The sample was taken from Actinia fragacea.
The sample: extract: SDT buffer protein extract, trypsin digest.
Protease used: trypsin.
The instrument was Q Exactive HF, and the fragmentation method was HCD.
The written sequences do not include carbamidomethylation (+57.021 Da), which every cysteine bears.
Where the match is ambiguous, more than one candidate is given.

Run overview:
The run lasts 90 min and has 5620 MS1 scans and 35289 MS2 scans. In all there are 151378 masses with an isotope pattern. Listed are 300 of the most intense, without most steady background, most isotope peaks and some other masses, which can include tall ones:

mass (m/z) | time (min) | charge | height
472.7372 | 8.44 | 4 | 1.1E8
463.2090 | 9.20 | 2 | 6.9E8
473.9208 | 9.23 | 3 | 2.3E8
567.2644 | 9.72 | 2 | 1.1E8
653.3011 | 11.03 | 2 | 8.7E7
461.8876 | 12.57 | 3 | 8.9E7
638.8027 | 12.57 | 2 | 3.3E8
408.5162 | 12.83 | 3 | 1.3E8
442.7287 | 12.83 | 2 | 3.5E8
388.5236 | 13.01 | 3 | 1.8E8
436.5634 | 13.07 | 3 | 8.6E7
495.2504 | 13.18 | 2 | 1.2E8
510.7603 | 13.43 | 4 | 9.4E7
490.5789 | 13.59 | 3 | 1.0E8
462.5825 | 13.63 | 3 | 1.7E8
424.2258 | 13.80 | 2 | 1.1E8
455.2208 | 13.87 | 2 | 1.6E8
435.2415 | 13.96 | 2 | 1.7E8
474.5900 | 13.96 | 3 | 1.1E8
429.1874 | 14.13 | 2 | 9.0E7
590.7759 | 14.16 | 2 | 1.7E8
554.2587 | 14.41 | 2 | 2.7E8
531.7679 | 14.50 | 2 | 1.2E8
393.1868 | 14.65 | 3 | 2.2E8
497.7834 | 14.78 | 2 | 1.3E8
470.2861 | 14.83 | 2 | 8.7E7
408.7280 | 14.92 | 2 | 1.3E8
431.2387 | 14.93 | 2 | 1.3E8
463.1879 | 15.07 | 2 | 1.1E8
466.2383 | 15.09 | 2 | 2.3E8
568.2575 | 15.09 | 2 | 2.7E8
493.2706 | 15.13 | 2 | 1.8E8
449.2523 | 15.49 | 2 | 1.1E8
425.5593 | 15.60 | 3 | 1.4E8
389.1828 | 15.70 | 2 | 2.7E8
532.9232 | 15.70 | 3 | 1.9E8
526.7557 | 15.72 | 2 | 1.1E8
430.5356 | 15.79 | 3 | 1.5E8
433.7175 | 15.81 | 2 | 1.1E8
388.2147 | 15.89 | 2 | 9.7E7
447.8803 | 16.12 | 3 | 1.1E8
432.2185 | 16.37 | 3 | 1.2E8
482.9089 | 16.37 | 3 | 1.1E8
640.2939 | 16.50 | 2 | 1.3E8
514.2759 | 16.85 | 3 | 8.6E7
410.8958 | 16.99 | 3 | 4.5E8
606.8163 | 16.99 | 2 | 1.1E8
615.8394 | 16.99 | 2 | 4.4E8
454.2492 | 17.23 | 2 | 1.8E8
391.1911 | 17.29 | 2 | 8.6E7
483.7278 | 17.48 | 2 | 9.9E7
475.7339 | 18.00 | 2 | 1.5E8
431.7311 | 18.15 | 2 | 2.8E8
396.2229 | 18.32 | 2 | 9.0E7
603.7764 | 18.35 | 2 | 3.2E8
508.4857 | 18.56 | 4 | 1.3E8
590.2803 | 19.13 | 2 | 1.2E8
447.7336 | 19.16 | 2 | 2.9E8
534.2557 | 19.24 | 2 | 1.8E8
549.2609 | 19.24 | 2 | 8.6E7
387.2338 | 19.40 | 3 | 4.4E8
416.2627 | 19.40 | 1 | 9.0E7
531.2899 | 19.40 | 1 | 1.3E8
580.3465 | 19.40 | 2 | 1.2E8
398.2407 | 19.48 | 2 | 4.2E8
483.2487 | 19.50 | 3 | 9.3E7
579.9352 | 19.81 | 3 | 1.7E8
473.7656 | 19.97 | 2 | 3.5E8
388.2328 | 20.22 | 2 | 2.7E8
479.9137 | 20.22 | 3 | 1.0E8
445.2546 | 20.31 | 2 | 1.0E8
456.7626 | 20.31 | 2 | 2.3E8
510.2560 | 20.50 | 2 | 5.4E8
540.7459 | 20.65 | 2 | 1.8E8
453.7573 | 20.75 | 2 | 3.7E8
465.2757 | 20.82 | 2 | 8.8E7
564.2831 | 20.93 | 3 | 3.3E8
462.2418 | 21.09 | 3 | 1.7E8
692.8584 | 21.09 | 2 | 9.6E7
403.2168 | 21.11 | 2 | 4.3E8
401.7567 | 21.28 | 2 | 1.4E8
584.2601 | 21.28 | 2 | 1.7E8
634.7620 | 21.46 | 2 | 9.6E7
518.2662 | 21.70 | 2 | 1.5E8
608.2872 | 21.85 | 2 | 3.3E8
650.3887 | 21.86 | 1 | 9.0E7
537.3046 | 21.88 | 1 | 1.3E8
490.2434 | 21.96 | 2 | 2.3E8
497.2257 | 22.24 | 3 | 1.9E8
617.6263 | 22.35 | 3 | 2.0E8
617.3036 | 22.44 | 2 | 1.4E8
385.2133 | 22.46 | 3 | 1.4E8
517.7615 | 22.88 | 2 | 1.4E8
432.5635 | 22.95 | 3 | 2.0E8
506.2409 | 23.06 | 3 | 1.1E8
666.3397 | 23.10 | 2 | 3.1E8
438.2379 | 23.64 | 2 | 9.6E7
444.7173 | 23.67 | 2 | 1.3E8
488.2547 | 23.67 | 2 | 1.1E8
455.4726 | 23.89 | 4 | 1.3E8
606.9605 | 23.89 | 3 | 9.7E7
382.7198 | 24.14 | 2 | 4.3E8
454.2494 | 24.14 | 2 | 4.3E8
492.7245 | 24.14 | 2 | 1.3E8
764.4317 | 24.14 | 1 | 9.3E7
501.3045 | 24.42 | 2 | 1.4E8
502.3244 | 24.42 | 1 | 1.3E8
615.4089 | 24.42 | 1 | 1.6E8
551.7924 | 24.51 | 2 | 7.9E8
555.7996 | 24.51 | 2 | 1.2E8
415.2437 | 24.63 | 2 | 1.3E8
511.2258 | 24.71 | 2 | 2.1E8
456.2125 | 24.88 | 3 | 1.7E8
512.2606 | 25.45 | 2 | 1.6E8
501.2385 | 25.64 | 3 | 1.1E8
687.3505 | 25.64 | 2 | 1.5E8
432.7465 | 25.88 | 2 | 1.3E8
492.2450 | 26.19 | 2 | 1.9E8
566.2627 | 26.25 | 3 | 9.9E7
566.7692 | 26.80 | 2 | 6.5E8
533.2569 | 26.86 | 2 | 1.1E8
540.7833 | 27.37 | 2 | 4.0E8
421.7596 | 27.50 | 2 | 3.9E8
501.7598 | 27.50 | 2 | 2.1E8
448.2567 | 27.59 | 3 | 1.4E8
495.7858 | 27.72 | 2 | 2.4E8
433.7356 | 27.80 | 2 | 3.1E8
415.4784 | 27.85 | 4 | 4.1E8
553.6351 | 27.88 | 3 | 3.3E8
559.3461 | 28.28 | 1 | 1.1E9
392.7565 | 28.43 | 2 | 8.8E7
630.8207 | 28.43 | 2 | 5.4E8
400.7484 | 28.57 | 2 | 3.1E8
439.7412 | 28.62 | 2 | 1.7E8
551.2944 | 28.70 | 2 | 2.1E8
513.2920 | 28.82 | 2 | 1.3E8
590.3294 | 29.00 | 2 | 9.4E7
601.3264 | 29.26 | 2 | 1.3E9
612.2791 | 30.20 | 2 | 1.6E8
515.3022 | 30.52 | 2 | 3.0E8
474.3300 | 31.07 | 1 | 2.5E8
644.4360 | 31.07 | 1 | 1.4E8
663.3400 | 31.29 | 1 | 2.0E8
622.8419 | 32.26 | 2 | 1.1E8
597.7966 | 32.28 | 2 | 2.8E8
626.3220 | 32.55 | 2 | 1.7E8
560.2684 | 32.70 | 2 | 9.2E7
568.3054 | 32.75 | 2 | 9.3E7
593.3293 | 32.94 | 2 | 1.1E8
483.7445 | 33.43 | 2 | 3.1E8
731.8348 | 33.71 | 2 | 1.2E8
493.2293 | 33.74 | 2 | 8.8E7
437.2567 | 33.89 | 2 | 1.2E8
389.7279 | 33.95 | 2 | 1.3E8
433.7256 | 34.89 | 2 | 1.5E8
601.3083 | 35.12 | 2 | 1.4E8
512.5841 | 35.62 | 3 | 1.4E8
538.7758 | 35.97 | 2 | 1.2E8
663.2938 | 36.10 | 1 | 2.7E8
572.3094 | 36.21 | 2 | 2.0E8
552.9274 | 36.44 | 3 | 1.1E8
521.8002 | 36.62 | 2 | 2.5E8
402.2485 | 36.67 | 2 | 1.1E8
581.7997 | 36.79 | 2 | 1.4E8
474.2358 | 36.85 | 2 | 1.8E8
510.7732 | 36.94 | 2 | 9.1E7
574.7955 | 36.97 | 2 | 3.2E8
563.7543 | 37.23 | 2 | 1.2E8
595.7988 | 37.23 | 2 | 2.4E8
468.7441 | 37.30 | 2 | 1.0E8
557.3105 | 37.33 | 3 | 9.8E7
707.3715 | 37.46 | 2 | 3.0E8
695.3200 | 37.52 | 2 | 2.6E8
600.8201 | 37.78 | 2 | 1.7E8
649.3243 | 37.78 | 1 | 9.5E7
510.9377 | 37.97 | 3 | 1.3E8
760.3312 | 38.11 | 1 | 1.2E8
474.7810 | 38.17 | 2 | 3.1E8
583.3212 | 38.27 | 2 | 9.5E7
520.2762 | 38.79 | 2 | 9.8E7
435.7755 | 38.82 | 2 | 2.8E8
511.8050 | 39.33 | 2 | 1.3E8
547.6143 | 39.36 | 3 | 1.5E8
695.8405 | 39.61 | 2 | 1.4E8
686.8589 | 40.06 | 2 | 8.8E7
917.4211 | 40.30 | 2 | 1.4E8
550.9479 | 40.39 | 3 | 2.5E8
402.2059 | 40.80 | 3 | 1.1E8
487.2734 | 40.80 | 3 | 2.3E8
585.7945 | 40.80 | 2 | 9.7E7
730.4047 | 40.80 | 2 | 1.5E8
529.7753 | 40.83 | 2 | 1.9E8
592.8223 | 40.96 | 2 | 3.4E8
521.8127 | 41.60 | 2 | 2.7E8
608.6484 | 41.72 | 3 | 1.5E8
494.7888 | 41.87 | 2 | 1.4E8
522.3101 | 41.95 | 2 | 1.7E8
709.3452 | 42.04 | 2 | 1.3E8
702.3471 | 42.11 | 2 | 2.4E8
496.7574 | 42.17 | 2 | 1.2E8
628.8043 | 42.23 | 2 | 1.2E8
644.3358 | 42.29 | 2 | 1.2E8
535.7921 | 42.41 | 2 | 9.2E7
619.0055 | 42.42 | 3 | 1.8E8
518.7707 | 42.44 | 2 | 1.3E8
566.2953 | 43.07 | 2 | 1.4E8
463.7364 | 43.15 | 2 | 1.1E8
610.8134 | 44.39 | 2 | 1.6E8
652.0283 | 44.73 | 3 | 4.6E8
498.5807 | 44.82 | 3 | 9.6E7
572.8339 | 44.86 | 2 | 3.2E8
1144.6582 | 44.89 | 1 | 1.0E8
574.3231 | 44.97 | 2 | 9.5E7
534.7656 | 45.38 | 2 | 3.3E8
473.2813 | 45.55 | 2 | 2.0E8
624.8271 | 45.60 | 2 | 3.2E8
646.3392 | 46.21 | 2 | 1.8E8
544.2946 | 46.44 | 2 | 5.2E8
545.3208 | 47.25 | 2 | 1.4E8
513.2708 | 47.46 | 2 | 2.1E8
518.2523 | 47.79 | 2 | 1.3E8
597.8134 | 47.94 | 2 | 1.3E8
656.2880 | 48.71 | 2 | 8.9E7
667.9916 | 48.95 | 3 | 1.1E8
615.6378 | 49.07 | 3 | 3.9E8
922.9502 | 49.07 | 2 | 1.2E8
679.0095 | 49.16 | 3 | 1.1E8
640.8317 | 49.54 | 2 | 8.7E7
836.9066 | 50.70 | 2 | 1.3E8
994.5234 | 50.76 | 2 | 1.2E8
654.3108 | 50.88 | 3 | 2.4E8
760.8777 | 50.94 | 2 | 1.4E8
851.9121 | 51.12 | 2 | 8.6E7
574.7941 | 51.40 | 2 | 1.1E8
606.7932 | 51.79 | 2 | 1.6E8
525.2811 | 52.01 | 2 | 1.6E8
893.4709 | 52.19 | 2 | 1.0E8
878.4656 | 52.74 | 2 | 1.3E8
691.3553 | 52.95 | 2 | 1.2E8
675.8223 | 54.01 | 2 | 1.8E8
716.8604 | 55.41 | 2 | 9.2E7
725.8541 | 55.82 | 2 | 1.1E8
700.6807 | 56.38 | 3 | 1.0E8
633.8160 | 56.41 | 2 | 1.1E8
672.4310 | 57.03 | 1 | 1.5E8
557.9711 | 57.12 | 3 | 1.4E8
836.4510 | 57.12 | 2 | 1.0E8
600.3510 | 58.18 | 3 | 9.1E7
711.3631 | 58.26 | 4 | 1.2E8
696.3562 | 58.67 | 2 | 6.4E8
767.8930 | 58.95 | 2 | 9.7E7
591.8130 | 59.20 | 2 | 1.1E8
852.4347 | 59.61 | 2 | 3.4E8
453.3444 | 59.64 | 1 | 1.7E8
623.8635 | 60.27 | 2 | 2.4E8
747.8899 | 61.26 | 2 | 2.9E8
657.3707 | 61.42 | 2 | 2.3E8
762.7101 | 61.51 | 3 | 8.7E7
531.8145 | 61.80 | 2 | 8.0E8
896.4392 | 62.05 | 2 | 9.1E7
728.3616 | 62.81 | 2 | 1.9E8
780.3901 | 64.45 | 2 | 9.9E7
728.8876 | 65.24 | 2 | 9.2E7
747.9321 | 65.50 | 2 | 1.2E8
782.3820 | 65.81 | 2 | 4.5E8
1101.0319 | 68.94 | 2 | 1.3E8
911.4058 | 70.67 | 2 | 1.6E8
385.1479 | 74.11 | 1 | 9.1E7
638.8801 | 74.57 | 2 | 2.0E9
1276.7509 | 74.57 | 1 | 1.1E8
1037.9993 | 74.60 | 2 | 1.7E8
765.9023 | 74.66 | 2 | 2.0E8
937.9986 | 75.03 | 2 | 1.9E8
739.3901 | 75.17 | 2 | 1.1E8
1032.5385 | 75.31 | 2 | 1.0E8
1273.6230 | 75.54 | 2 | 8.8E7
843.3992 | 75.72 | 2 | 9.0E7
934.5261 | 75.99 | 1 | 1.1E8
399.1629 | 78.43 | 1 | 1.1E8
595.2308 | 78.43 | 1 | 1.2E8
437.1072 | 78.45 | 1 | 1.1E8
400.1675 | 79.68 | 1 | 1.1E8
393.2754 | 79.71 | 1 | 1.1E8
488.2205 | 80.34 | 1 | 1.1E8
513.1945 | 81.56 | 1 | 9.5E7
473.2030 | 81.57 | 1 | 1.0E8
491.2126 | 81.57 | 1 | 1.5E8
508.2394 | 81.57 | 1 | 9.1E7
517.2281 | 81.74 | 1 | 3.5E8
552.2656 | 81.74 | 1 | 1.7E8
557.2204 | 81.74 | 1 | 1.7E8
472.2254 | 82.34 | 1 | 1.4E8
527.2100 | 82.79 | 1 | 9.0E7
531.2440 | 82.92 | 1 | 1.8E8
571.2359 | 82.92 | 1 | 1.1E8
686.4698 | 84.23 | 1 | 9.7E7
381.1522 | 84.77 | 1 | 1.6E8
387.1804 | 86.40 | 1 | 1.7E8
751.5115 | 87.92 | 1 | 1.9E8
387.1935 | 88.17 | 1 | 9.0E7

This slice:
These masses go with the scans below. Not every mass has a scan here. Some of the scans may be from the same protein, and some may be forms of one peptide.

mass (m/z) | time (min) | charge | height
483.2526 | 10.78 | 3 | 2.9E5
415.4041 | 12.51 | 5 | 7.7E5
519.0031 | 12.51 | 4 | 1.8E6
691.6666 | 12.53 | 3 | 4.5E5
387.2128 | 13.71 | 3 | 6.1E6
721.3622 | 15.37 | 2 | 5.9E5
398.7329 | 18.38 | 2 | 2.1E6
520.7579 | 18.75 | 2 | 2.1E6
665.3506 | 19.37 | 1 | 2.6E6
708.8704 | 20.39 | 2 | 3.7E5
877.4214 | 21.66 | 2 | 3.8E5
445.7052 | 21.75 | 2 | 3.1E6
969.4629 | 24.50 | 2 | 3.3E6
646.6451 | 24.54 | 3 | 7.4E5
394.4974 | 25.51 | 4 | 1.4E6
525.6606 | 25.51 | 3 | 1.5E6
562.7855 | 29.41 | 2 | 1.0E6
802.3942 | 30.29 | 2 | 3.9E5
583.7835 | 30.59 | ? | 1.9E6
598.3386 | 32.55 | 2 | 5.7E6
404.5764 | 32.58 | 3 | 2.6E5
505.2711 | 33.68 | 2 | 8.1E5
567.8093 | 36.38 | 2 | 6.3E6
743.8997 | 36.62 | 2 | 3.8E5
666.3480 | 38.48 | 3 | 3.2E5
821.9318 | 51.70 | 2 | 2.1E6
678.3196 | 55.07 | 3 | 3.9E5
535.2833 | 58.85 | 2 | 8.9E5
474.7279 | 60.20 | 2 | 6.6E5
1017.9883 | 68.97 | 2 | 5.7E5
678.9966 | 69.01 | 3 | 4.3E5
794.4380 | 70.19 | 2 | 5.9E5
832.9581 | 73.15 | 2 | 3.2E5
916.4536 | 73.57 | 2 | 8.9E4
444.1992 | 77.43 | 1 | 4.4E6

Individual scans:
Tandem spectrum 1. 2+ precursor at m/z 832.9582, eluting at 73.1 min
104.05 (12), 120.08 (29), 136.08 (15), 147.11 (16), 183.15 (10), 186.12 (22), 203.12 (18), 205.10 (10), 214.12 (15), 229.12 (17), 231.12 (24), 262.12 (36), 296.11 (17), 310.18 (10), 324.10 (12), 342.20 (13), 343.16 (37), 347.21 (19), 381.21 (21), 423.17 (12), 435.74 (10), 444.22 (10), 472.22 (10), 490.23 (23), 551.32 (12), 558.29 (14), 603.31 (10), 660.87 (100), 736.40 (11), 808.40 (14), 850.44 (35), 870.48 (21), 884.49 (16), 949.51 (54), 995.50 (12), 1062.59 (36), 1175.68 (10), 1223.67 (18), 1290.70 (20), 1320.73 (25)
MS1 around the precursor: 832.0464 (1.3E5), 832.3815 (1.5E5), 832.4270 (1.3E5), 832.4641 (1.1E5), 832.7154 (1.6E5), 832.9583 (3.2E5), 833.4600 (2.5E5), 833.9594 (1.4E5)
Matches:
1. FGGLDLLVNNAGIAYK: 99%
Ions assigned: {"imm(F)": 120.08, "imm(Y)": 136.08, "y1+": 147.11, "int. VN-CO": 186.12, "b2+": 205.10, "int. VN": 214.12, "int. LD": 229.12, "b3+": 262.12, "y2+": 310.18, "int. LDL": 342.20, "int. GGLD": 343.16, "y3+": 381.21, "b5-H2O+": 472.22, "b5+": 490.23, "y5+": 551.32, "b6+": 603.31, "y7+": 736.40, "y8+": 850.44, "y9+": 949.51, "y10+": 1062.59, "y11+": 1175.68, "y12+": 1290.70}

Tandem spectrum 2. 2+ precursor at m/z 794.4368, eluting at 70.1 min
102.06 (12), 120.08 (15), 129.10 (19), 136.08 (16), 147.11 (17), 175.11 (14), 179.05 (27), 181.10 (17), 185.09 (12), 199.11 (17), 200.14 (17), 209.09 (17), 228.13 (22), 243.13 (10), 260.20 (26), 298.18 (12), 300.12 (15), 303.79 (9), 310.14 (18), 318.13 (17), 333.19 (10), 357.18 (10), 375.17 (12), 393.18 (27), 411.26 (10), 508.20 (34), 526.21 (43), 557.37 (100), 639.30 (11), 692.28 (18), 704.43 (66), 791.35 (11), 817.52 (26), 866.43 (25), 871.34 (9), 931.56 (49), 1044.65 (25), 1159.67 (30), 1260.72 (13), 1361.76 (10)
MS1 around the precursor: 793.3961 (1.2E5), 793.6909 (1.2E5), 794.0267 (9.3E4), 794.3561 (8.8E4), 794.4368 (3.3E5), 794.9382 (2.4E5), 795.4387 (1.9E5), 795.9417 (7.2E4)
Matches:
1. EPTTDLNIFPTVLK: 99%
Ions assigned: {"a1+": 102.06, "imm(F)": 120.08, "y1-H2O+": 129.10, "y1+": 147.11, "a2+": 199.11, "int. LN-CO": 200.14, "b2-H2O+": 209.09, "int. LN": 228.13, "y2+": 260.20, "int. PTV": 298.18, "int. TTD-H2O": 300.12, "b3-H2O+": 310.14, "int. TTD": 318.13, "int. PTVL": 411.26, "b5-H2O+": 526.21, "y5+": 557.37, "b6-H2O+": 639.30, "y6+": 704.43, "y7+": 817.52, "b8-H2O+": 866.43, "y8+": 931.56, "y9+": 1044.65, "y10+": 1159.67, "y11+": 1260.72, "y12+": 1361.76}

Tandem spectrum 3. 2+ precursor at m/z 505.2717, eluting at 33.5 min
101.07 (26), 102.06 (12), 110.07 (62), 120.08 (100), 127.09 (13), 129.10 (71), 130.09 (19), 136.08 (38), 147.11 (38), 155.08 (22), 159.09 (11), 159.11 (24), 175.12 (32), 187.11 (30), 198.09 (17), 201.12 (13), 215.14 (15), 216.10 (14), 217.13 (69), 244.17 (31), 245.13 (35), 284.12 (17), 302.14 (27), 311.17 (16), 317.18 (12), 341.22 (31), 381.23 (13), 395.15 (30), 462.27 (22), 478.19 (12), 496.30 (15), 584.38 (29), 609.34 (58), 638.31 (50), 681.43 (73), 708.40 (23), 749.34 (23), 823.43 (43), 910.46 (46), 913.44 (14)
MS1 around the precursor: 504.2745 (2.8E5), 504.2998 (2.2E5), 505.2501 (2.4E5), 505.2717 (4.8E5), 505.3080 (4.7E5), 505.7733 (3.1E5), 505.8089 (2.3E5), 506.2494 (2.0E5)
Matches:
1. VSFVDSLSR: 65%
Ions assigned: {"imm(F)": 120.08, "a2+": 159.11, "y1+": 175.12, "b2+": 187.11, "int. VDS-H2O": 284.12, "int. VDS": 302.14, "y4+": 462.27, "y7+": 823.43, "y8+": 910.46}

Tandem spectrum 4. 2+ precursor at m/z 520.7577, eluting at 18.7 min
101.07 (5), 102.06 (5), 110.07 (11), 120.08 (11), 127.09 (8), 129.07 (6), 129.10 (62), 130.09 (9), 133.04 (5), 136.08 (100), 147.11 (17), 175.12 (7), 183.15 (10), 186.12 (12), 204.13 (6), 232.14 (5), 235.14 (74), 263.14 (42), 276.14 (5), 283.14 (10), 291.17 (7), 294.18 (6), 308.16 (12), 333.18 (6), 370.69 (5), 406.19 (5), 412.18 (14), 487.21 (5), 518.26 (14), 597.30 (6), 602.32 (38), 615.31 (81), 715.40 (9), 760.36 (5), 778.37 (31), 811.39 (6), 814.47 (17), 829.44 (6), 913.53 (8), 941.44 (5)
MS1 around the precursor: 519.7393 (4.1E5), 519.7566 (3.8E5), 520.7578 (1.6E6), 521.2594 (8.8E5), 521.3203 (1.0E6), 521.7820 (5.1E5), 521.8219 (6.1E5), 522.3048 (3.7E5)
Matches:
1. VYYPGQEGK: 99%
Ions assigned: {"imm(Q)": 101.07, "imm(E)": 102.06, "y1-H2O+": 129.10, "y1-NH3+": 130.09, "imm(Y)": 136.08, "y1+": 147.11, "y2-H2O+": 186.12, "y2+": 204.13, "a2+": 235.14, "b2+": 263.14, "int. PGQ": 283.14, "y6++": 308.16, "y3+": 333.18, "int. PGQE": 412.18, "y5+": 518.26, "y6-H2O+": 597.30, "y6+": 615.31, "y7-H2O+": 760.36, "y7+": 778.37, "y8+": 941.44}

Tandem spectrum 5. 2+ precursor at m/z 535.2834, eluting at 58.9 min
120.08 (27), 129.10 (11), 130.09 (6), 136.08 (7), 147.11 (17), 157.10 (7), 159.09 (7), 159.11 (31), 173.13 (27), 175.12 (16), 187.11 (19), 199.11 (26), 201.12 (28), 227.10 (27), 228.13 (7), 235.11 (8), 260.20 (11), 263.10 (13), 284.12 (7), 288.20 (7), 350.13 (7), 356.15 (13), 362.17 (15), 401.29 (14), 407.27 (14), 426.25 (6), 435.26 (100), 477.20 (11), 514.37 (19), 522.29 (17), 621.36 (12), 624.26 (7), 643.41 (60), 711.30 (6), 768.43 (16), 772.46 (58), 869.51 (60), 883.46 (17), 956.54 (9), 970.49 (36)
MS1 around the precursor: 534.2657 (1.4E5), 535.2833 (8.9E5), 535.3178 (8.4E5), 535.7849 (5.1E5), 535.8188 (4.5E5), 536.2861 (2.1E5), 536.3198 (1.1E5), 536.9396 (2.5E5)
Matches:
1. VSDFVDFIK: 99%
Ions assigned: {"imm(F)": 120.08, "y1-H2O+": 129.10, "y1-NH3+": 130.09, "y1+": 147.11, "a2+": 159.11, "b2+": 187.11, "y2+": 260.20, "b3-H2O+": 284.12, "int. SDF": 350.13, "int. DFV": 362.17, "y3+": 407.27, "int. DFVD": 477.20, "y4+": 522.29, "y5+": 621.36, "y6+": 768.43, "y7+": 883.46, "y8+": 970.49}

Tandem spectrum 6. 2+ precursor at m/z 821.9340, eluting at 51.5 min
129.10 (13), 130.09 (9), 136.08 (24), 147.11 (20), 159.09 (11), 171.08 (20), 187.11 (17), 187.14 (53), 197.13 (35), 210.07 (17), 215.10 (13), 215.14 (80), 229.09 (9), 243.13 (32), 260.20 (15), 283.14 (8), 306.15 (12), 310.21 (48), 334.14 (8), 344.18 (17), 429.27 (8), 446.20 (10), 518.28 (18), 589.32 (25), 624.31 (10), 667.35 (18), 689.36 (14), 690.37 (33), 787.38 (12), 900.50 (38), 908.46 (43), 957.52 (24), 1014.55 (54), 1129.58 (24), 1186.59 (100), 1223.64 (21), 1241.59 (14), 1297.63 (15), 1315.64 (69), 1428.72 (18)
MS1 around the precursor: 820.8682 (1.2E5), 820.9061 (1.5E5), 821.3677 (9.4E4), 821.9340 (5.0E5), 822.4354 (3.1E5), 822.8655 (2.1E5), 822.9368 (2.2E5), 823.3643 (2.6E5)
Matches:
1. ITIEGDGGPLTAEELK: 99%
Ions assigned: {"y1-H2O+": 129.10, "y1-NH3+": 130.09, "y1+": 147.11, "a2+": 187.14, "b2-H2O+": 197.13, "b2+": 215.14, "int. IE": 243.13, "y2+": 260.20, "b3-H2O+": 310.21, "int. TIE": 344.18, "y4+": 518.28, "y5+": 589.32, "y6+": 690.37, "y8+": 900.50, "y9+": 957.52, "y10+": 1014.55, "y11+": 1129.58, "y12+": 1186.59, "y13-H2O+": 1297.63, "y13+": 1315.64, "y14+": 1428.72}

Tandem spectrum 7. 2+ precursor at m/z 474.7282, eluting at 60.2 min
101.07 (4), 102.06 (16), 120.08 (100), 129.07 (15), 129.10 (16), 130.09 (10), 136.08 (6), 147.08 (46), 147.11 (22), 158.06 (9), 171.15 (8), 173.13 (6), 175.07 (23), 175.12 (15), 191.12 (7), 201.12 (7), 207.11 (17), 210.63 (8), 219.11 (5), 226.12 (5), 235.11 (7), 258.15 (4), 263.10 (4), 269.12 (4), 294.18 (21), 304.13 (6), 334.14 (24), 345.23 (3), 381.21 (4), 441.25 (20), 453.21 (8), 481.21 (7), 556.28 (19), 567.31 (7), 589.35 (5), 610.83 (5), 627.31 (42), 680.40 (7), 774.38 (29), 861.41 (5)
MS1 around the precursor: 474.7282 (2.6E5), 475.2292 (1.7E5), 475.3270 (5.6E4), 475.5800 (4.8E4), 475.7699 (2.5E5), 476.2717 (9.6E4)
Matches:
1. SSFADFFK: 99%
Ions assigned: {"imm(F)": 120.08, "y1-H2O+": 129.10, "y1-NH3+": 130.09, "a2+": 147.08, "y1+": 147.11, "b2+": 175.07, "int. FA-CO": 191.12, "int. SF-CO": 207.11, "int. FA": 219.11, "int. SF": 235.11, "int. DF": 263.10, "y2+": 294.18, "b3-H2O+": 304.13, "int. FAD": 334.14, "y3+": 441.25, "int. FADF": 481.21, "y4+": 556.28, "y5+": 627.31, "y6+": 774.38, "y7+": 861.41}

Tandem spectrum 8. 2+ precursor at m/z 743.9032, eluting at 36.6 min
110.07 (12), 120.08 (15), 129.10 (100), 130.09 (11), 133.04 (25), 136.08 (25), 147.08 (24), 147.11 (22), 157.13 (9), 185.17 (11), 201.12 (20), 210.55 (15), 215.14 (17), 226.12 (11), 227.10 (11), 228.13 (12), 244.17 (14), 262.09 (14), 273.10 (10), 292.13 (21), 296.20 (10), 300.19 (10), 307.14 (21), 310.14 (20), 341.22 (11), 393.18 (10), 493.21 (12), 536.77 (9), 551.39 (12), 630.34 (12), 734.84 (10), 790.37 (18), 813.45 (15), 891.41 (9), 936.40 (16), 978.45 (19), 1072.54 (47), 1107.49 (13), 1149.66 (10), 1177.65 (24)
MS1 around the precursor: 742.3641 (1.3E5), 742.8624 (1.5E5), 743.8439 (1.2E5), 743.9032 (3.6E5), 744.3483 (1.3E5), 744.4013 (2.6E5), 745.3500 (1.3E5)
Matches:
1. VTITPSREPPVYQ: 65%
Ions assigned: {"imm(Y)": 136.08, "y1+": 147.08, "b2+": 201.12, "b3-H2O+": 296.20, "y2+": 310.14, "y9++": 536.77, "y9+": 1072.54, "a11+": 1149.66, "b11+": 1177.65}

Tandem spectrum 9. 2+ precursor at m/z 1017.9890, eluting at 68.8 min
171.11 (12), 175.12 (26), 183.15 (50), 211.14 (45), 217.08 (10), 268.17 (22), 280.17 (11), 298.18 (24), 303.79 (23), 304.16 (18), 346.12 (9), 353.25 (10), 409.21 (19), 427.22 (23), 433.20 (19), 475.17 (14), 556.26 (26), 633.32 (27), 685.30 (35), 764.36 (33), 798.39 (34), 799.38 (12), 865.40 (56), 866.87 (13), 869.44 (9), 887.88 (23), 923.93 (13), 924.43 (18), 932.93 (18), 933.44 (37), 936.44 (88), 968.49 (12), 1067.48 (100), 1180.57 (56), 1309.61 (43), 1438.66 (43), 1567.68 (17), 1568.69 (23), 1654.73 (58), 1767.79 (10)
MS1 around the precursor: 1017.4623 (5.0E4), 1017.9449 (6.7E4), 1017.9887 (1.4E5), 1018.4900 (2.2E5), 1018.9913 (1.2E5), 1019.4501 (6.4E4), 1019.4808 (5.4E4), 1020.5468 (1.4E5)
Matches:
1. VAPLSEEELMATMTVEER: 99%
Ions assigned: {"b2+": 171.11, "y1+": 175.12, "int. PL-CO": 183.15, "int. PL": 211.14, "int. SE": 217.08, "b3+": 268.17, "int. PLS-H2O": 280.17, "int. PLS": 298.18, "y2+": 304.16, "int. SEE": 346.12, "int. PLSE": 427.22, "y3+": 433.20, "int. SEEE": 475.17, "int. PLSEE": 556.26, "y5+": 633.32, "int. PLSEEE": 685.30, "y6+": 764.36, "y7+": 865.40, "y16-H2O++": 923.93, "y16-NH3++": 924.43, "y16++": 932.93, "y16++ M+1": 933.44, "y8+": 936.44, "b9+": 968.49, "y9+": 1067.48, "y10+": 1180.57, "y11+": 1309.61, "y12+": 1438.66, "y13+": 1567.68, "y13+ M+1": 1568.69, "y14+": 1654.73, "y15+": 1767.79}

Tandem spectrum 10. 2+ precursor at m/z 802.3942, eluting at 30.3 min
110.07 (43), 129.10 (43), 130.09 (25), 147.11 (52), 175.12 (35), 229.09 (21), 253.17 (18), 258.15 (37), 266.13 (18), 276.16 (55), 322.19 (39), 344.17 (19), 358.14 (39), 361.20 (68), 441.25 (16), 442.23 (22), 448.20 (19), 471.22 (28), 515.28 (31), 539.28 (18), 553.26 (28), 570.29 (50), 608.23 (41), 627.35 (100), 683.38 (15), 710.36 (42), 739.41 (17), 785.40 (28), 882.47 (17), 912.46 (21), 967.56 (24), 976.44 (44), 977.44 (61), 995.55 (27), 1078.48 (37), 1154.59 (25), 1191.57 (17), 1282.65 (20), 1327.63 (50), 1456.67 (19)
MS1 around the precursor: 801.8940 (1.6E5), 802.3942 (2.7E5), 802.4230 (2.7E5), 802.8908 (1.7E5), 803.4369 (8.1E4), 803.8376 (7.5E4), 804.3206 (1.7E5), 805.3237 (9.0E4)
Matches:
1. IRLEDGPTICGDEK with an M+1 precursor: 90%
Ions assigned: {"y1-H2O+": 129.10, "y1-NH3+": 130.09, "y1+": 147.11, "b2-NH3+": 253.17, "y2-H2O+": 258.15, "y2+": 276.16, "y4+": 448.20, "y5+": 608.23, "b5+": 627.35, "b8+": 882.47, "a9+": 967.56, "y9+": 976.44, "y9+ M+1": 977.44, "b9+": 995.55, "b12+": 1327.63, "b13+": 1456.67}

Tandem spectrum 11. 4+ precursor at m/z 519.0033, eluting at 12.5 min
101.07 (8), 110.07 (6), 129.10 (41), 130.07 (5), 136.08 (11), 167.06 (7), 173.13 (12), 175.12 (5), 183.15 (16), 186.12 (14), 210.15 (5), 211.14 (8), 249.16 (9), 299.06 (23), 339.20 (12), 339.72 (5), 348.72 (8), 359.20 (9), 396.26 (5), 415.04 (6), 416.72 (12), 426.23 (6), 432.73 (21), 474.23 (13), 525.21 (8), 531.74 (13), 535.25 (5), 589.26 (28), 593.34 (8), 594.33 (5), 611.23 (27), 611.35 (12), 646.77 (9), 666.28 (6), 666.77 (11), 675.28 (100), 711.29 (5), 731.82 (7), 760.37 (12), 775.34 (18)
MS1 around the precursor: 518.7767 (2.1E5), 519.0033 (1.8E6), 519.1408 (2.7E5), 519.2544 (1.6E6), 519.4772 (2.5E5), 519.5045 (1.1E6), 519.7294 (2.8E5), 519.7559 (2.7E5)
Matches:
1. GKPIQSIGDDDDDEERRK: 99%
Ions assigned: {"imm(Q)": 101.07, "y1-H2O+": 129.10, "int. PI-CO": 183.15, "b2+": 186.12, "int. PI": 211.14, "int. PIQ": 339.20, "y5++": 359.20, "b4+": 396.26, "y6++": 416.72, "int. PIQS": 426.23, "y7++": 474.23, "y8++": 531.74, "y9++": 589.26, "b6-H2O+": 593.34, "b6-NH3+": 594.33, "b6+": 611.35, "y10++": 646.77, "y11-H2O++": 666.28, "y11-NH3++": 666.77, "y11++": 675.28, "y12++": 731.82, "y13++": 775.34}

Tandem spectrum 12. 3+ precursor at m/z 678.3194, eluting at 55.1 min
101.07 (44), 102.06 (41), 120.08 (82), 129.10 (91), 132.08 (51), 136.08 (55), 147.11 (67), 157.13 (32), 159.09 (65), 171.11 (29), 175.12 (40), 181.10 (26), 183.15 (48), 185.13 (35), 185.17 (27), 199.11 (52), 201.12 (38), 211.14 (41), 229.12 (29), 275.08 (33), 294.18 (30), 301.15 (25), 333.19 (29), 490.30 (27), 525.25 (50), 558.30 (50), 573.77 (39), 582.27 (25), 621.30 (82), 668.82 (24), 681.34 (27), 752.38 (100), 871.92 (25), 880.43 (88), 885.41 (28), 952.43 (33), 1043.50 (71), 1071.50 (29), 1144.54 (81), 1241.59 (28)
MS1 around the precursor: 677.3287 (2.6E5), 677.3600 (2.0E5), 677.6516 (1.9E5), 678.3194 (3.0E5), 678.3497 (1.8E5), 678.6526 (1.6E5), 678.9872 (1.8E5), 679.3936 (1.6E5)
Matches:
1. NCQAGVTIMDHTFPQWK: 90%
Ions assigned: {"imm(Q)": 101.07, "imm(F)": 120.08, "y1-H2O+": 129.10, "y1+": 147.11, "imm(W)": 159.09, "b2+": 275.08, "y2+": 333.19, "y4+": 558.30}

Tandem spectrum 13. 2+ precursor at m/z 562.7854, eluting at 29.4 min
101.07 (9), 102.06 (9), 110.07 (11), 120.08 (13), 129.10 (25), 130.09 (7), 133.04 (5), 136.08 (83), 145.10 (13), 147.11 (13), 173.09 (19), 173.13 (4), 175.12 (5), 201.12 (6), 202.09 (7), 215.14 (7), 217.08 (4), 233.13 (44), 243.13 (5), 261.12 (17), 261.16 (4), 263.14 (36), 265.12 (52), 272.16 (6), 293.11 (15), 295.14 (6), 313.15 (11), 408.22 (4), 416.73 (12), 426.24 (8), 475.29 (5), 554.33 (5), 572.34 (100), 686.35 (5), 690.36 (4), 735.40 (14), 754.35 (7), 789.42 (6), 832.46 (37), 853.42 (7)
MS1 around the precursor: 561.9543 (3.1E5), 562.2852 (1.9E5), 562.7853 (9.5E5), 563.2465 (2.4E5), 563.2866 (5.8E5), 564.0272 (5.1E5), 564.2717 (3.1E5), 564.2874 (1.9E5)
Matches:
1. YEPYPSQLK: 99%
Ions assigned: {"imm(Q)": 101.07, "imm(E)": 102.06, "y1-H2O+": 129.10, "y1-NH3+": 130.09, "imm(Y)": 136.08, "y1+": 147.11, "int. PY-CO": 233.13, "int. PY": 261.12, "a2+": 265.12, "b2+": 293.11, "int. PSQ-H2O": 295.14, "int. PSQ": 313.15, "y7++": 416.73, "int. PSQL": 426.24, "y4+": 475.29, "y5-H2O+": 554.33, "y5+": 572.34, "int. PYPSQL": 686.35, "y6+": 735.40, "y7+": 832.46}

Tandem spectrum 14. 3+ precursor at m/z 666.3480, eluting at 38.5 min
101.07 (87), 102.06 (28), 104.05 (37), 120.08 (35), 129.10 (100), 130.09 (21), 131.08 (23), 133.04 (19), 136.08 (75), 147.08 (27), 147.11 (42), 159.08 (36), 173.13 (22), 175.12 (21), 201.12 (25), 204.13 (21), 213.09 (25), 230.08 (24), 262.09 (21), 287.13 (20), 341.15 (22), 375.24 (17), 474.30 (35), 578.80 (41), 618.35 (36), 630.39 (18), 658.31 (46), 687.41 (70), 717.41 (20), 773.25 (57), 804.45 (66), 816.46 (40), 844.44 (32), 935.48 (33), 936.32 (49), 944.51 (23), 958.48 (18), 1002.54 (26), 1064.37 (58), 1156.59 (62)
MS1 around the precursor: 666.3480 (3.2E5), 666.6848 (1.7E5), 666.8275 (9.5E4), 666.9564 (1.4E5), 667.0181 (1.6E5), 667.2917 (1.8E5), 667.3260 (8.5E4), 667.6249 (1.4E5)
Matches:
1. SAQPVGTVTPDQEGGVVVTR: 99%
Ions assigned: {"imm(Q)": 101.07, "imm(E)": 102.06, "a2+": 131.08, "b2+": 159.08, "y1+": 175.12, "b3+": 287.13, "int. PDQ": 341.15, "y3+": 375.24, "y4+": 474.30, "y11++": 578.80, "y6+": 630.39, "y7+": 687.41, "y8+": 816.46, "y9+": 944.51, "y11+": 1156.59}

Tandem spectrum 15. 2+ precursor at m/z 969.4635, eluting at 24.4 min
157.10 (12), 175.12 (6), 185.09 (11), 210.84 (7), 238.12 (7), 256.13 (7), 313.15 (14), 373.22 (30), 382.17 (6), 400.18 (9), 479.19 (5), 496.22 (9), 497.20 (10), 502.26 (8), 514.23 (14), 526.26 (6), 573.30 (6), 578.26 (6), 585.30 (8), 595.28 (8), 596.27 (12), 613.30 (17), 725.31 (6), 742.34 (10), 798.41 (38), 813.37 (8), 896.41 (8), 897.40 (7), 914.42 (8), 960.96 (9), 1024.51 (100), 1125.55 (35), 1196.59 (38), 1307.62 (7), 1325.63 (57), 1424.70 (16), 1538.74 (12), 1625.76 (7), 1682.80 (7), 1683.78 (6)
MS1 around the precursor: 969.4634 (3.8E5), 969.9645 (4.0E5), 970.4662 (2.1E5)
Matches:
1. SPAGSNVEATPEPQAEPTR: 99%
Ions assigned: {"a2+": 157.10, "y1+": 175.12, "b2+": 185.09, "b3-H2O+": 238.12, "b3+": 256.13, "b4+": 313.15, "y3+": 373.22, "b5-H2O+": 382.17, "b5+": 400.18, "b6-H2O+": 496.22, "b6-NH3+": 497.20, "y4+": 502.26, "b6+": 514.23, "int. PAGSNV": 526.26, "y5+": 573.30, "a7+": 585.30, "b7-H2O+": 595.28, "b7-NH3+": 596.27, "b7+": 613.30, "b8-NH3+": 725.31, "b8+": 742.34, "y7+": 798.41, "b9+": 813.37, "b10-H2O+": 896.41, "b10+": 914.42, "y9+": 1024.51, "y10+": 1125.55, "y11+": 1196.59, "y12-H2O+": 1307.62, "y12+": 1325.63, "y13+": 1424.70, "y14+": 1538.74, "y15+": 1625.76, "y16+": 1682.80}

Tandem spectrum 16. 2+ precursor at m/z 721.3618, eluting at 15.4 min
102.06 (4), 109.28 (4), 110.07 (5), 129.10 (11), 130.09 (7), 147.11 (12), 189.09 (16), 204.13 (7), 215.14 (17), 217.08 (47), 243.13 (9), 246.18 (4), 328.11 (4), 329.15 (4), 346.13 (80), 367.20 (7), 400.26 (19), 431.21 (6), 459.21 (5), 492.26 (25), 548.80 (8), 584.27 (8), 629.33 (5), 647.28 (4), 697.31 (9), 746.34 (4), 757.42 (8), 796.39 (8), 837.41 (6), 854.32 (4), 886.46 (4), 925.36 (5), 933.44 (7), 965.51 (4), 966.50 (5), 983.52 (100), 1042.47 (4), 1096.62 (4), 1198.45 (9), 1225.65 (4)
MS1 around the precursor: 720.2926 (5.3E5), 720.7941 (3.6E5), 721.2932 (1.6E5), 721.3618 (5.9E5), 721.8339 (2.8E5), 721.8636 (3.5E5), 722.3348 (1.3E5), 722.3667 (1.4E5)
Matches: no peptide assigned

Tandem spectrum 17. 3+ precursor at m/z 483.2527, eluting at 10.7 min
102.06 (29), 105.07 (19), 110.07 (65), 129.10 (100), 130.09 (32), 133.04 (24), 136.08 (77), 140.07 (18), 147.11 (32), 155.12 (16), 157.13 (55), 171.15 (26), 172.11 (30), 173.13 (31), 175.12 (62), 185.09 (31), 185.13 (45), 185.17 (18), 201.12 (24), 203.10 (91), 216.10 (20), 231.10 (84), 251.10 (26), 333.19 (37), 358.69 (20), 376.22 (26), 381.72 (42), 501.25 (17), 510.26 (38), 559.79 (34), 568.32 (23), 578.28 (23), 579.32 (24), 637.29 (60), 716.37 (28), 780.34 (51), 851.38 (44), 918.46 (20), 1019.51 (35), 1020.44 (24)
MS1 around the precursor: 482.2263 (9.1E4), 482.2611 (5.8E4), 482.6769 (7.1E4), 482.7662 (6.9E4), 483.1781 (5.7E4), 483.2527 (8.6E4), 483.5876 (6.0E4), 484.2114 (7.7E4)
Matches:
1. TEVVTTTHTTTTR: 99%
Ions assigned: {"imm(E)": 102.06, "imm(H)": 110.07, "y1+": 175.12, "a2+": 203.10, "b2+": 231.10, "y6++": 358.69, "y9-H2O++": 501.25, "y9++": 510.26, "y10++": 559.79, "y5+": 579.32, "y6+": 716.37, "y8+": 918.46, "y9+": 1019.51}

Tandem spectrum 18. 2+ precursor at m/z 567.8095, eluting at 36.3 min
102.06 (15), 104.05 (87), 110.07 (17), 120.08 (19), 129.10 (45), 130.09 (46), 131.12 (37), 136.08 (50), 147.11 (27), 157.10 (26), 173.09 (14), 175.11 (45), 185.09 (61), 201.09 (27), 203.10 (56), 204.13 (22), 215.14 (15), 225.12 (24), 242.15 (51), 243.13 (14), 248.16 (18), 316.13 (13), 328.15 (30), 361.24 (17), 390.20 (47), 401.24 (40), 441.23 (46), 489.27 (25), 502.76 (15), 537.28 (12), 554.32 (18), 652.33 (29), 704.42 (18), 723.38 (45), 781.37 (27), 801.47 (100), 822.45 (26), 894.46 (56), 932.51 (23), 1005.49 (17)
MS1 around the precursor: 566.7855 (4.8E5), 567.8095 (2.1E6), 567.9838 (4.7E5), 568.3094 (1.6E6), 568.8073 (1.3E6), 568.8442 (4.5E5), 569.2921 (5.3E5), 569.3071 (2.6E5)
Matches:
1. TTMPTEIITK: 99%
Ions assigned: {"imm(E)": 102.06, "imm(M)": 104.05, "y1-H2O+": 129.10, "y1-NH3+": 130.09, "y1+": 147.11, "a2+": 175.11, "b2-H2O+": 185.09, "b2+": 203.10, "int. IT": 215.14, "int. EI-H2O": 225.12, "int. EI": 243.13, "y2+": 248.16, "b3-H2O+": 316.13, "int. PTE": 328.15, "y3+": 361.24, "y7++": 401.24, "int. PTEI": 441.23, "int. PTEII": 554.32, "y6+": 704.42, "y7+": 801.47, "y8+": 932.51}

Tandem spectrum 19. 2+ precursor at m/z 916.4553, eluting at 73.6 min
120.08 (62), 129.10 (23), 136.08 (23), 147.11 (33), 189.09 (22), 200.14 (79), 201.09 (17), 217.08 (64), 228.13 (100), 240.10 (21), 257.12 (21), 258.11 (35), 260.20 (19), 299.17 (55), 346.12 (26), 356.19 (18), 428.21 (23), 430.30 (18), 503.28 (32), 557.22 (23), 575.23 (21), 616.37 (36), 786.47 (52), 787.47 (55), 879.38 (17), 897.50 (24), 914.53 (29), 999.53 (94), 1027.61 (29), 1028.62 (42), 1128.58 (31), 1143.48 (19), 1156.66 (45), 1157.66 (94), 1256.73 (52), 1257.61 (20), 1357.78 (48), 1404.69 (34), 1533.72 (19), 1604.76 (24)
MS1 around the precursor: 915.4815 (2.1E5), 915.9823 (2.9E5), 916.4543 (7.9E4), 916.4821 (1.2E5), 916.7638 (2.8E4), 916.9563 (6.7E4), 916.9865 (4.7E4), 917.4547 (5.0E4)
Matches:
1. NLAEFEEPDLEDLGIK: 99%
Ions assigned: {"imm(F)": 120.08, "y1-H2O+": 129.10, "y1+": 147.11, "a2+": 200.14, "int. AE": 201.09, "b2+": 228.13, "y2+": 260.20, "b3+": 299.17, "b4+": 428.21, "y4+": 430.30, "y9+": 999.53, "y10+": 1128.58, "y12+": 1404.69, "y13+": 1533.72, "y14+": 1604.76}

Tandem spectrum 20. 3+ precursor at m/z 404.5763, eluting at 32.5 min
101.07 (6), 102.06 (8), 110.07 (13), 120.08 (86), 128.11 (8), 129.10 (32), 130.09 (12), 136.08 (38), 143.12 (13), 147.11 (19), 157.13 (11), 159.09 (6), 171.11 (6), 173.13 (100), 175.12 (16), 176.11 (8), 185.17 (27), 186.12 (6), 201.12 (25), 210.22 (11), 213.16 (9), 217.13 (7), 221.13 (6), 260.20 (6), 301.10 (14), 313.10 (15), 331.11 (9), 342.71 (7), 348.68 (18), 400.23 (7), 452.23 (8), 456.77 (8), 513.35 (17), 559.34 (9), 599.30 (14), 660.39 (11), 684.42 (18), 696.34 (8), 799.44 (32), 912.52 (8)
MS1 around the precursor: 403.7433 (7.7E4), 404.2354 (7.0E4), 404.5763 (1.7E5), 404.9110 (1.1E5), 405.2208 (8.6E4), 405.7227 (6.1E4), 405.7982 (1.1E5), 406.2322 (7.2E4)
Matches:
1. SIVLDGNPLRK: 99%
Ions assigned: {"y1-H2O+": 129.10, "y1-NH3+": 130.09, "y1+": 147.11, "a2+": 173.13, "b2+": 201.12, "y6++": 342.71, "y7++": 400.23, "y8++": 456.77, "y4+": 513.35, "y6+": 684.42, "y7+": 799.44, "y8+": 912.52}

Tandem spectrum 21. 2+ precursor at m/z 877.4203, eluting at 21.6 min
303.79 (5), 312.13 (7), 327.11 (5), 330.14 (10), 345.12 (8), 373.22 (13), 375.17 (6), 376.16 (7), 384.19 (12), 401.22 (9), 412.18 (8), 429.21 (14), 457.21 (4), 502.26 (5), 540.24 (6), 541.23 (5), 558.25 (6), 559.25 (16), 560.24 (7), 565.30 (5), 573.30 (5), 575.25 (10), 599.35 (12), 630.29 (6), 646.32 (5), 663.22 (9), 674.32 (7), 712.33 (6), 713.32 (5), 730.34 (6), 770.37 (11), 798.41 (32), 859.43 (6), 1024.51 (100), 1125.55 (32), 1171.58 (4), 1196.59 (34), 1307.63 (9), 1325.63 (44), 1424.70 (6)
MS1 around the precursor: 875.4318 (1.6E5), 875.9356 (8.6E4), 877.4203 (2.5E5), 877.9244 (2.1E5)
Compared with scan 15, the neutral mass is about 184.09 Da lighter. Recurring here: that scan's y4+, y5+, y7+, y9+, y10+, y11+, y12+ and y13+. Moved by the same mass: scan 15's b6+ to 330.14 (b4+ here), b7+ to 429.21 (b5+ here), b8+ to 558.25 (b6+ here), b10+ to 730.34 (b8+ here).
Matches:
1. AGSNVEATPEPQAEPTR: 99%
Ions assigned: {"b4-H2O+": 312.13, "b4+": 330.14, "y3+": 373.22, "a5+": 401.22, "b5-NH3+": 412.18, "b5+": 429.21, "y4+": 502.26, "b6-H2O+": 540.24, "b6-NH3+": 541.23, "b6+": 558.25, "y5+": 573.30, "b8-H2O+": 712.33, "b8+": 730.34, "y7+": 798.41, "y9+": 1024.51, "y10+": 1125.55, "y11+": 1196.59, "y12-H2O+": 1307.63, "y12+": 1325.63, "y13+": 1424.70}

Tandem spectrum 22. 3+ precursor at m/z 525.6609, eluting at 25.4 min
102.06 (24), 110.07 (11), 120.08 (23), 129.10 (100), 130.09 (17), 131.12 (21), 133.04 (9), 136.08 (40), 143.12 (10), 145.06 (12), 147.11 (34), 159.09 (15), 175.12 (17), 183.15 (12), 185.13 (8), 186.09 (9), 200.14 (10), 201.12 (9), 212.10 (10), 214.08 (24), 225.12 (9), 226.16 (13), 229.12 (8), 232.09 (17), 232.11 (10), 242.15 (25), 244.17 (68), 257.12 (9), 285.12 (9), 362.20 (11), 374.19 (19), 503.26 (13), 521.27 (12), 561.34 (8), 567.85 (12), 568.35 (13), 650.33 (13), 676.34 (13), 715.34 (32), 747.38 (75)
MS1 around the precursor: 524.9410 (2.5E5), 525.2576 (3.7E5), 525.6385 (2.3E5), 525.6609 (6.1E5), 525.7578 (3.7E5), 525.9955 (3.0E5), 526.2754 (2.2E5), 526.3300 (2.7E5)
Matches:
1. LQAKPIKVENPIPK: 90%
Ions assigned: {"imm(E)": 102.06, "y1-H2O+": 129.10, "y1-NH3+": 130.09, "y1+": 147.11, "b2-NH3+": 225.12, "y2-H2O+": 226.16, "b2+": 242.15, "y2+": 244.17, "b10++": 561.34, "y10++": 567.85, "y5+": 568.35}

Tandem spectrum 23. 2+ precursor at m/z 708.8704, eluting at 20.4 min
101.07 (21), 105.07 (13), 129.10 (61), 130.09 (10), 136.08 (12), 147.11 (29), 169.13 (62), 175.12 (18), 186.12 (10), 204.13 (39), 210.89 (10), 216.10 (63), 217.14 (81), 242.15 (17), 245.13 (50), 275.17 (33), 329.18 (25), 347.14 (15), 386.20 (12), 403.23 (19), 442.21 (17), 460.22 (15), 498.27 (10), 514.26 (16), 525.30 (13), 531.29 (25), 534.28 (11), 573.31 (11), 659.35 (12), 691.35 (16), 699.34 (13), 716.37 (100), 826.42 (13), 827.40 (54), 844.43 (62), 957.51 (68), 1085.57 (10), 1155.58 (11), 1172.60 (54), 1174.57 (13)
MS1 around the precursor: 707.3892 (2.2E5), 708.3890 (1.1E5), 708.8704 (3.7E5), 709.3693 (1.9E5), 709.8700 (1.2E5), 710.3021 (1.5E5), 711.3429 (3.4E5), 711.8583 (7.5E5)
Matches:
1. LMSQLQGQQQAGK: 99%
Ions assigned: {"imm(Q)": 101.07, "y1-H2O+": 129.10, "y1-NH3+": 130.09, "y1+": 147.11, "y2-H2O+": 186.12, "y2+": 204.13, "int. SQ": 216.10, "a2+": 217.14, "int. QL": 242.15, "b2+": 245.13, "y3+": 275.17, "int. SQL": 329.18, "int. MSQ": 347.14, "y4-NH3+": 386.20, "y4+": 403.23, "b4-H2O+": 442.21, "b4+": 460.22, "y5-NH3+": 514.26, "y5+": 531.29, "b5+": 573.31, "y6+": 659.35, "y7-NH3+": 699.34, "y7+": 716.37, "y8-NH3+": 827.40, "y8+": 844.43, "y9+": 957.51, "y10+": 1085.57, "y11-NH3+": 1155.58, "y11+": 1172.60}

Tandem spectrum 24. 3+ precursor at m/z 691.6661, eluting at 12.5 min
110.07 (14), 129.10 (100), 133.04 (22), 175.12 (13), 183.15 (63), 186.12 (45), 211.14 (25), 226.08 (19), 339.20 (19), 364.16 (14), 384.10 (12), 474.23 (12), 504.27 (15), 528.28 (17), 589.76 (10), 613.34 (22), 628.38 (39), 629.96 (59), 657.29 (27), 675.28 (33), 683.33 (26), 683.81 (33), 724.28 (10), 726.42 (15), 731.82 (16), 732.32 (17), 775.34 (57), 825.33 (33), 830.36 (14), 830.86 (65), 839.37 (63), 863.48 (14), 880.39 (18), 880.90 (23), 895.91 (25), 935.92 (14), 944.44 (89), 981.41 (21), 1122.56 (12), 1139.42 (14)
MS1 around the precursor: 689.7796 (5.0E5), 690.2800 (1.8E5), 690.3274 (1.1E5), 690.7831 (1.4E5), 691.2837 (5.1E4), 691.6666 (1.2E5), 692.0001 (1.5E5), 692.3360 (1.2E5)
Same neutral mass as scan 11, in a different charge state and at about the same time. The peaks in common include scan 11's b2+, y7++, y11++, y12++ and y13++.
Matches:
1. GKPIQSIGDDDDDEERRK: 90%
Ions assigned: {"y1-H2O+": 129.10, "b2+": 186.12, "int. PIQ": 339.20, "y7++": 474.23, "y16+++": 629.96, "y11++": 675.28, "y12++": 731.82, "y12++ M+1": 732.32, "y13++": 775.34, "y14-H2O++": 830.36, "y14-NH3++": 830.86, "y14++": 839.37, "y15++": 895.91, "y16-NH3++": 935.92, "y16++": 944.44}

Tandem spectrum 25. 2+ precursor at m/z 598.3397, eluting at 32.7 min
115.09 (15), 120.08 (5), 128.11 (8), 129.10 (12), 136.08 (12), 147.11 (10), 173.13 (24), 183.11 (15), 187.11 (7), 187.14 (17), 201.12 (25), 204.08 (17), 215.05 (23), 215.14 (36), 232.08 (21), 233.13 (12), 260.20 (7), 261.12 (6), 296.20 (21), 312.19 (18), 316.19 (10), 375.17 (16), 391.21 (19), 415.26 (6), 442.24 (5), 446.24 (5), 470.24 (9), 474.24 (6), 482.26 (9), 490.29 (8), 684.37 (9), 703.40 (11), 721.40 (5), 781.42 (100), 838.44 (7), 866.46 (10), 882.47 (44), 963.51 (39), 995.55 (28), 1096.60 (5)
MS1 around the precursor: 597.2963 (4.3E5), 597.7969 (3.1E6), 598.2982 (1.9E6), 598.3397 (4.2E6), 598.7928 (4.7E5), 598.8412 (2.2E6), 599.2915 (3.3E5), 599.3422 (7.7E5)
Matches:
1. VTITPSREPPV: 99%
Ions assigned: {"a2+": 173.13, "b2-H2O+": 183.11, "b2+": 201.12, "y2+": 215.14, "b3-H2O+": 296.20, "y3+": 312.19, "int. TIT": 316.19, "y7++": 391.21, "b4+": 415.26, "int. TPSR": 442.24, "int. PSRE": 470.24, "y6+": 684.37, "y7+": 781.42, "y8+": 882.47, "y9+": 995.55, "y10+": 1096.60}

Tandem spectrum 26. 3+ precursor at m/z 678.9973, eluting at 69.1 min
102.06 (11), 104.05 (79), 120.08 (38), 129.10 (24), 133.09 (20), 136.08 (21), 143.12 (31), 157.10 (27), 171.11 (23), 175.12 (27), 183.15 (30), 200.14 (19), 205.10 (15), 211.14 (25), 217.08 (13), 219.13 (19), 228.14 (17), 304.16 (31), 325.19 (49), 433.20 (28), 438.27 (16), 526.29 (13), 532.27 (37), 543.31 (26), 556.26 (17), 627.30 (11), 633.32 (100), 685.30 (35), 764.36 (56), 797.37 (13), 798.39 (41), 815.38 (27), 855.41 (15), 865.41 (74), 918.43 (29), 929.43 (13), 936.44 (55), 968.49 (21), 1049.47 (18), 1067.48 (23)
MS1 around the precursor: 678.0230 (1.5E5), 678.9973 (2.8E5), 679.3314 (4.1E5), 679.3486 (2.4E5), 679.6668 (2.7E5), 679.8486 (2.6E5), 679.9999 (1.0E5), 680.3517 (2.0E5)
The same neutral mass as scan 9, at another charge and at about the same time. The peaks in common include that scan's y1+, y2+, y3+, y5+, y6+, y7+, y8+ and y9+.
Matches:
1. VAPLSEEELMATMTVEER: 99%
Ions assigned: {"imm(E)": 102.06, "imm(M)": 104.05, "a2+": 143.12, "b2+": 171.11, "y1+": 175.12, "int. PL-CO": 183.15, "int. PL": 211.14, "int. SE": 217.08, "y2+": 304.16, "y3+": 433.20, "y4+": 532.27, "int. PLSEE": 556.26, "y5+": 633.32, "int. PLSEEE": 685.30, "y6+": 764.36, "b8+": 855.41, "y7+": 865.41, "y8-H2O+": 918.43, "y8+": 936.44, "b9+": 968.49, "y9-H2O+": 1049.47, "y9+": 1067.48}

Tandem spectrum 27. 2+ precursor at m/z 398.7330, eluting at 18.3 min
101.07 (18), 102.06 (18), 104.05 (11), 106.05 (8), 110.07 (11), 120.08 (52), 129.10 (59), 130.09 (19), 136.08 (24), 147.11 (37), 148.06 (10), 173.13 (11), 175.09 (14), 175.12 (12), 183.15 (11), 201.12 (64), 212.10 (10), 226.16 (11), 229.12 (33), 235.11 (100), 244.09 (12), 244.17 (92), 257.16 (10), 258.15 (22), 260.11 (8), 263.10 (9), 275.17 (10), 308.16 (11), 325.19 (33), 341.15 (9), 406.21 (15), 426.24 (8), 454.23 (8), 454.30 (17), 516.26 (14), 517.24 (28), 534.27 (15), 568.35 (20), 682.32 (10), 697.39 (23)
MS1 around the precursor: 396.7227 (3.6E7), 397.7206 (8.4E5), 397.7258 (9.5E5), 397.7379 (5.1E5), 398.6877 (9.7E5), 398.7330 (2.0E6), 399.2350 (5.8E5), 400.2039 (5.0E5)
Against scan 22, this peptide measures about 778.51 Da lighter. Recurring here: scan 22's y1+, y2+ and y5+.
Matches:
1. VENPIPK: 99%
Ions assigned: {"imm(E)": 102.06, "y1-H2O+": 129.10, "y1-NH3+": 130.09, "y1+": 147.11, "a2+": 201.12, "y2-H2O+": 226.16, "b2+": 229.12, "y2+": 244.17, "int. NPI": 325.19, "int. ENP": 341.15, "int. ENPI": 454.23, "y4+": 454.30, "y5+": 568.35, "y6+": 697.39}

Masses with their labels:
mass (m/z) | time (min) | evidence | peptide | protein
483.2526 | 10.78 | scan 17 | TEVVTTTHTTTTR | Band 4.1-like protein 1 (A0A6P8HGD4)
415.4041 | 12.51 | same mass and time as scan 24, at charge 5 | GKPIQSIGDDDDDEERRK | Band 4.1-like protein 1 (A0A6P8HGD4)
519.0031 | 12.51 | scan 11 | GKPIQSIGDDDDDEERRK | Band 4.1-like protein 1 (A0A6P8HGD4)
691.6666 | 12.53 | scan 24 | GKPIQSIGDDDDDEERRK | Band 4.1-like protein 1 (A0A6P8HGD4)
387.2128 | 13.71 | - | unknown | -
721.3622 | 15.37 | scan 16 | unknown | -
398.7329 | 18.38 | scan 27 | VENPIPK | Uncharacterized protein LOC116293550 (A0A6P8HW98)
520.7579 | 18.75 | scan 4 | VYYPGQEGK | Band 4.1-like protein 1 (A0A6P8HGD4)
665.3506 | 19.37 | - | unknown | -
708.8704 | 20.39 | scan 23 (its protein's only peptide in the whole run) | LMSQLQGQQQAGK | Mitochondrial import inner membrane translocase subunit (A0A6P8J380) (rests on one peptide)
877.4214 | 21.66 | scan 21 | AGSNVEATPEPQAEPTR | Band 4.1-like protein 1 (A0A6P8HGD4)
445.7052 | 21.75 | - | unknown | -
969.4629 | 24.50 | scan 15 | SPAGSNVEATPEPQAEPTR | Band 4.1-like protein 1 (A0A6P8HGD4)
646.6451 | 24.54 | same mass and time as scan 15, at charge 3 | SPAGSNVEATPEPQAEPTR | Band 4.1-like protein 1 (A0A6P8HGD4)
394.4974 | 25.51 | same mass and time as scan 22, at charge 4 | LQAKPIKVENPIPK | Uncharacterized protein LOC116293550 (A0A6P8HW98)
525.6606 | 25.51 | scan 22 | LQAKPIKVENPIPK | Uncharacterized protein LOC116293550 (A0A6P8HW98)
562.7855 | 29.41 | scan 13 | YEPYPSQLK | Band 4.1-like protein 1 (A0A6P8HGD4)
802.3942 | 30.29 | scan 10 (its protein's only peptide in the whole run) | IRLEDGPTICGDEK with an M+1 precursor | GTP cyclohydrolase 1 feedback regulatory protein (A0A6P8I8H8) (rests on one peptide)
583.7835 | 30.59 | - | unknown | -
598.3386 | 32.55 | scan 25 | VTITPSREPPV | Band 4.1-like protein 1 (A0A6P8HGD4)
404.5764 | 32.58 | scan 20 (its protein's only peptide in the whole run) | SIVLDGNPLRK | Leucine-rich repeat-containing protein 40-like (A0A6P8IFH9) (rests on one peptide)
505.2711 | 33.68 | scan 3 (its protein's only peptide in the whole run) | VSFVDSLSR (uncertain) | Uncharacterized protein LOC116301555 (A0A6P8IJ06), if the peptide is right (rests on one peptide)
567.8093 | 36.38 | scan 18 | TTMPTEIITK | Band 4.1-like protein 1 (A0A6P8HGD4)
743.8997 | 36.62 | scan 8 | VTITPSREPPVYQ (uncertain) | Band 4.1-like protein 1 (A0A6P8HGD4), if the peptide is right
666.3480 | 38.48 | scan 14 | SAQPVGTVTPDQEGGVVVTR | Band 4.1-like protein 1 (A0A6P8HGD4)
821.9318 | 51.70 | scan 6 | ITIEGDGGPLTAEELK | Band 4.1-like protein 1 (A0A6P8HGD4)
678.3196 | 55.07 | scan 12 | NCQAGVTIMDHTFPQWK | Uncharacterized protein LOC116287108 (A0A6P8HA61)
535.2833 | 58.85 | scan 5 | VSDFVDFIK | Protein disulfide-isomerase (A0A6P8I7L6)
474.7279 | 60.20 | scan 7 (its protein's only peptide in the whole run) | SSFADFFK | Serine/threonine-protein kinase TBK1-like (A0A6P8IIH9) (rests on one peptide)
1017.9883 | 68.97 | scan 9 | VAPLSEEELMATMTVEER | Band 4.1-like protein 1 (A0A6P8HGD4)
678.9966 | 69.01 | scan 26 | VAPLSEEELMATMTVEER | Band 4.1-like protein 1 (A0A6P8HGD4)
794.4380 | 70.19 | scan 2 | EPTTDLNIFPTVLK | Uncharacterized protein LOC116287108 (A0A6P8HA61)
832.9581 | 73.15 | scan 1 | FGGLDLLVNNAGIAYK | carbonyl reductase (NADPH) (A0A6P8I3G2)
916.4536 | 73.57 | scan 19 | NLAEFEEPDLEDLGIK | receptor protein-tyrosine kinase (A0A6P8HVI3)
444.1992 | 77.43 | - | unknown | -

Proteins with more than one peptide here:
- Scans 2 and 12: 2 peptides of Uncharacterized protein LOC116287108 (LOC116287108, A0A6P8HA61, Actinia tenebrosa). These scans cover residues 848-864 and 1071-1084 of its 1256 residues.
- Scans 4, 6, 9, 11, 13, 14, 15, 17, 18, 21, 24, 25 and 26: 11 peptides of Band 4.1-like protein 1 (LOC116288924, A0A6P8HGD4, Actinia tenebrosa). These scans cover residues 107-115, 404-421, 444-452, 605-622, 649-667, 703-713, 786-805, 826-835, 837-852 and 864-876 of its 938 residues. Scan 8 may belong here too.
- Scans 22 and 27: 2 peptides of Uncharacterized protein LOC116293550 (LOC116293550, A0A6P8HW98, Actinia tenebrosa). These scans cover residues 260-273 of its 443 residues.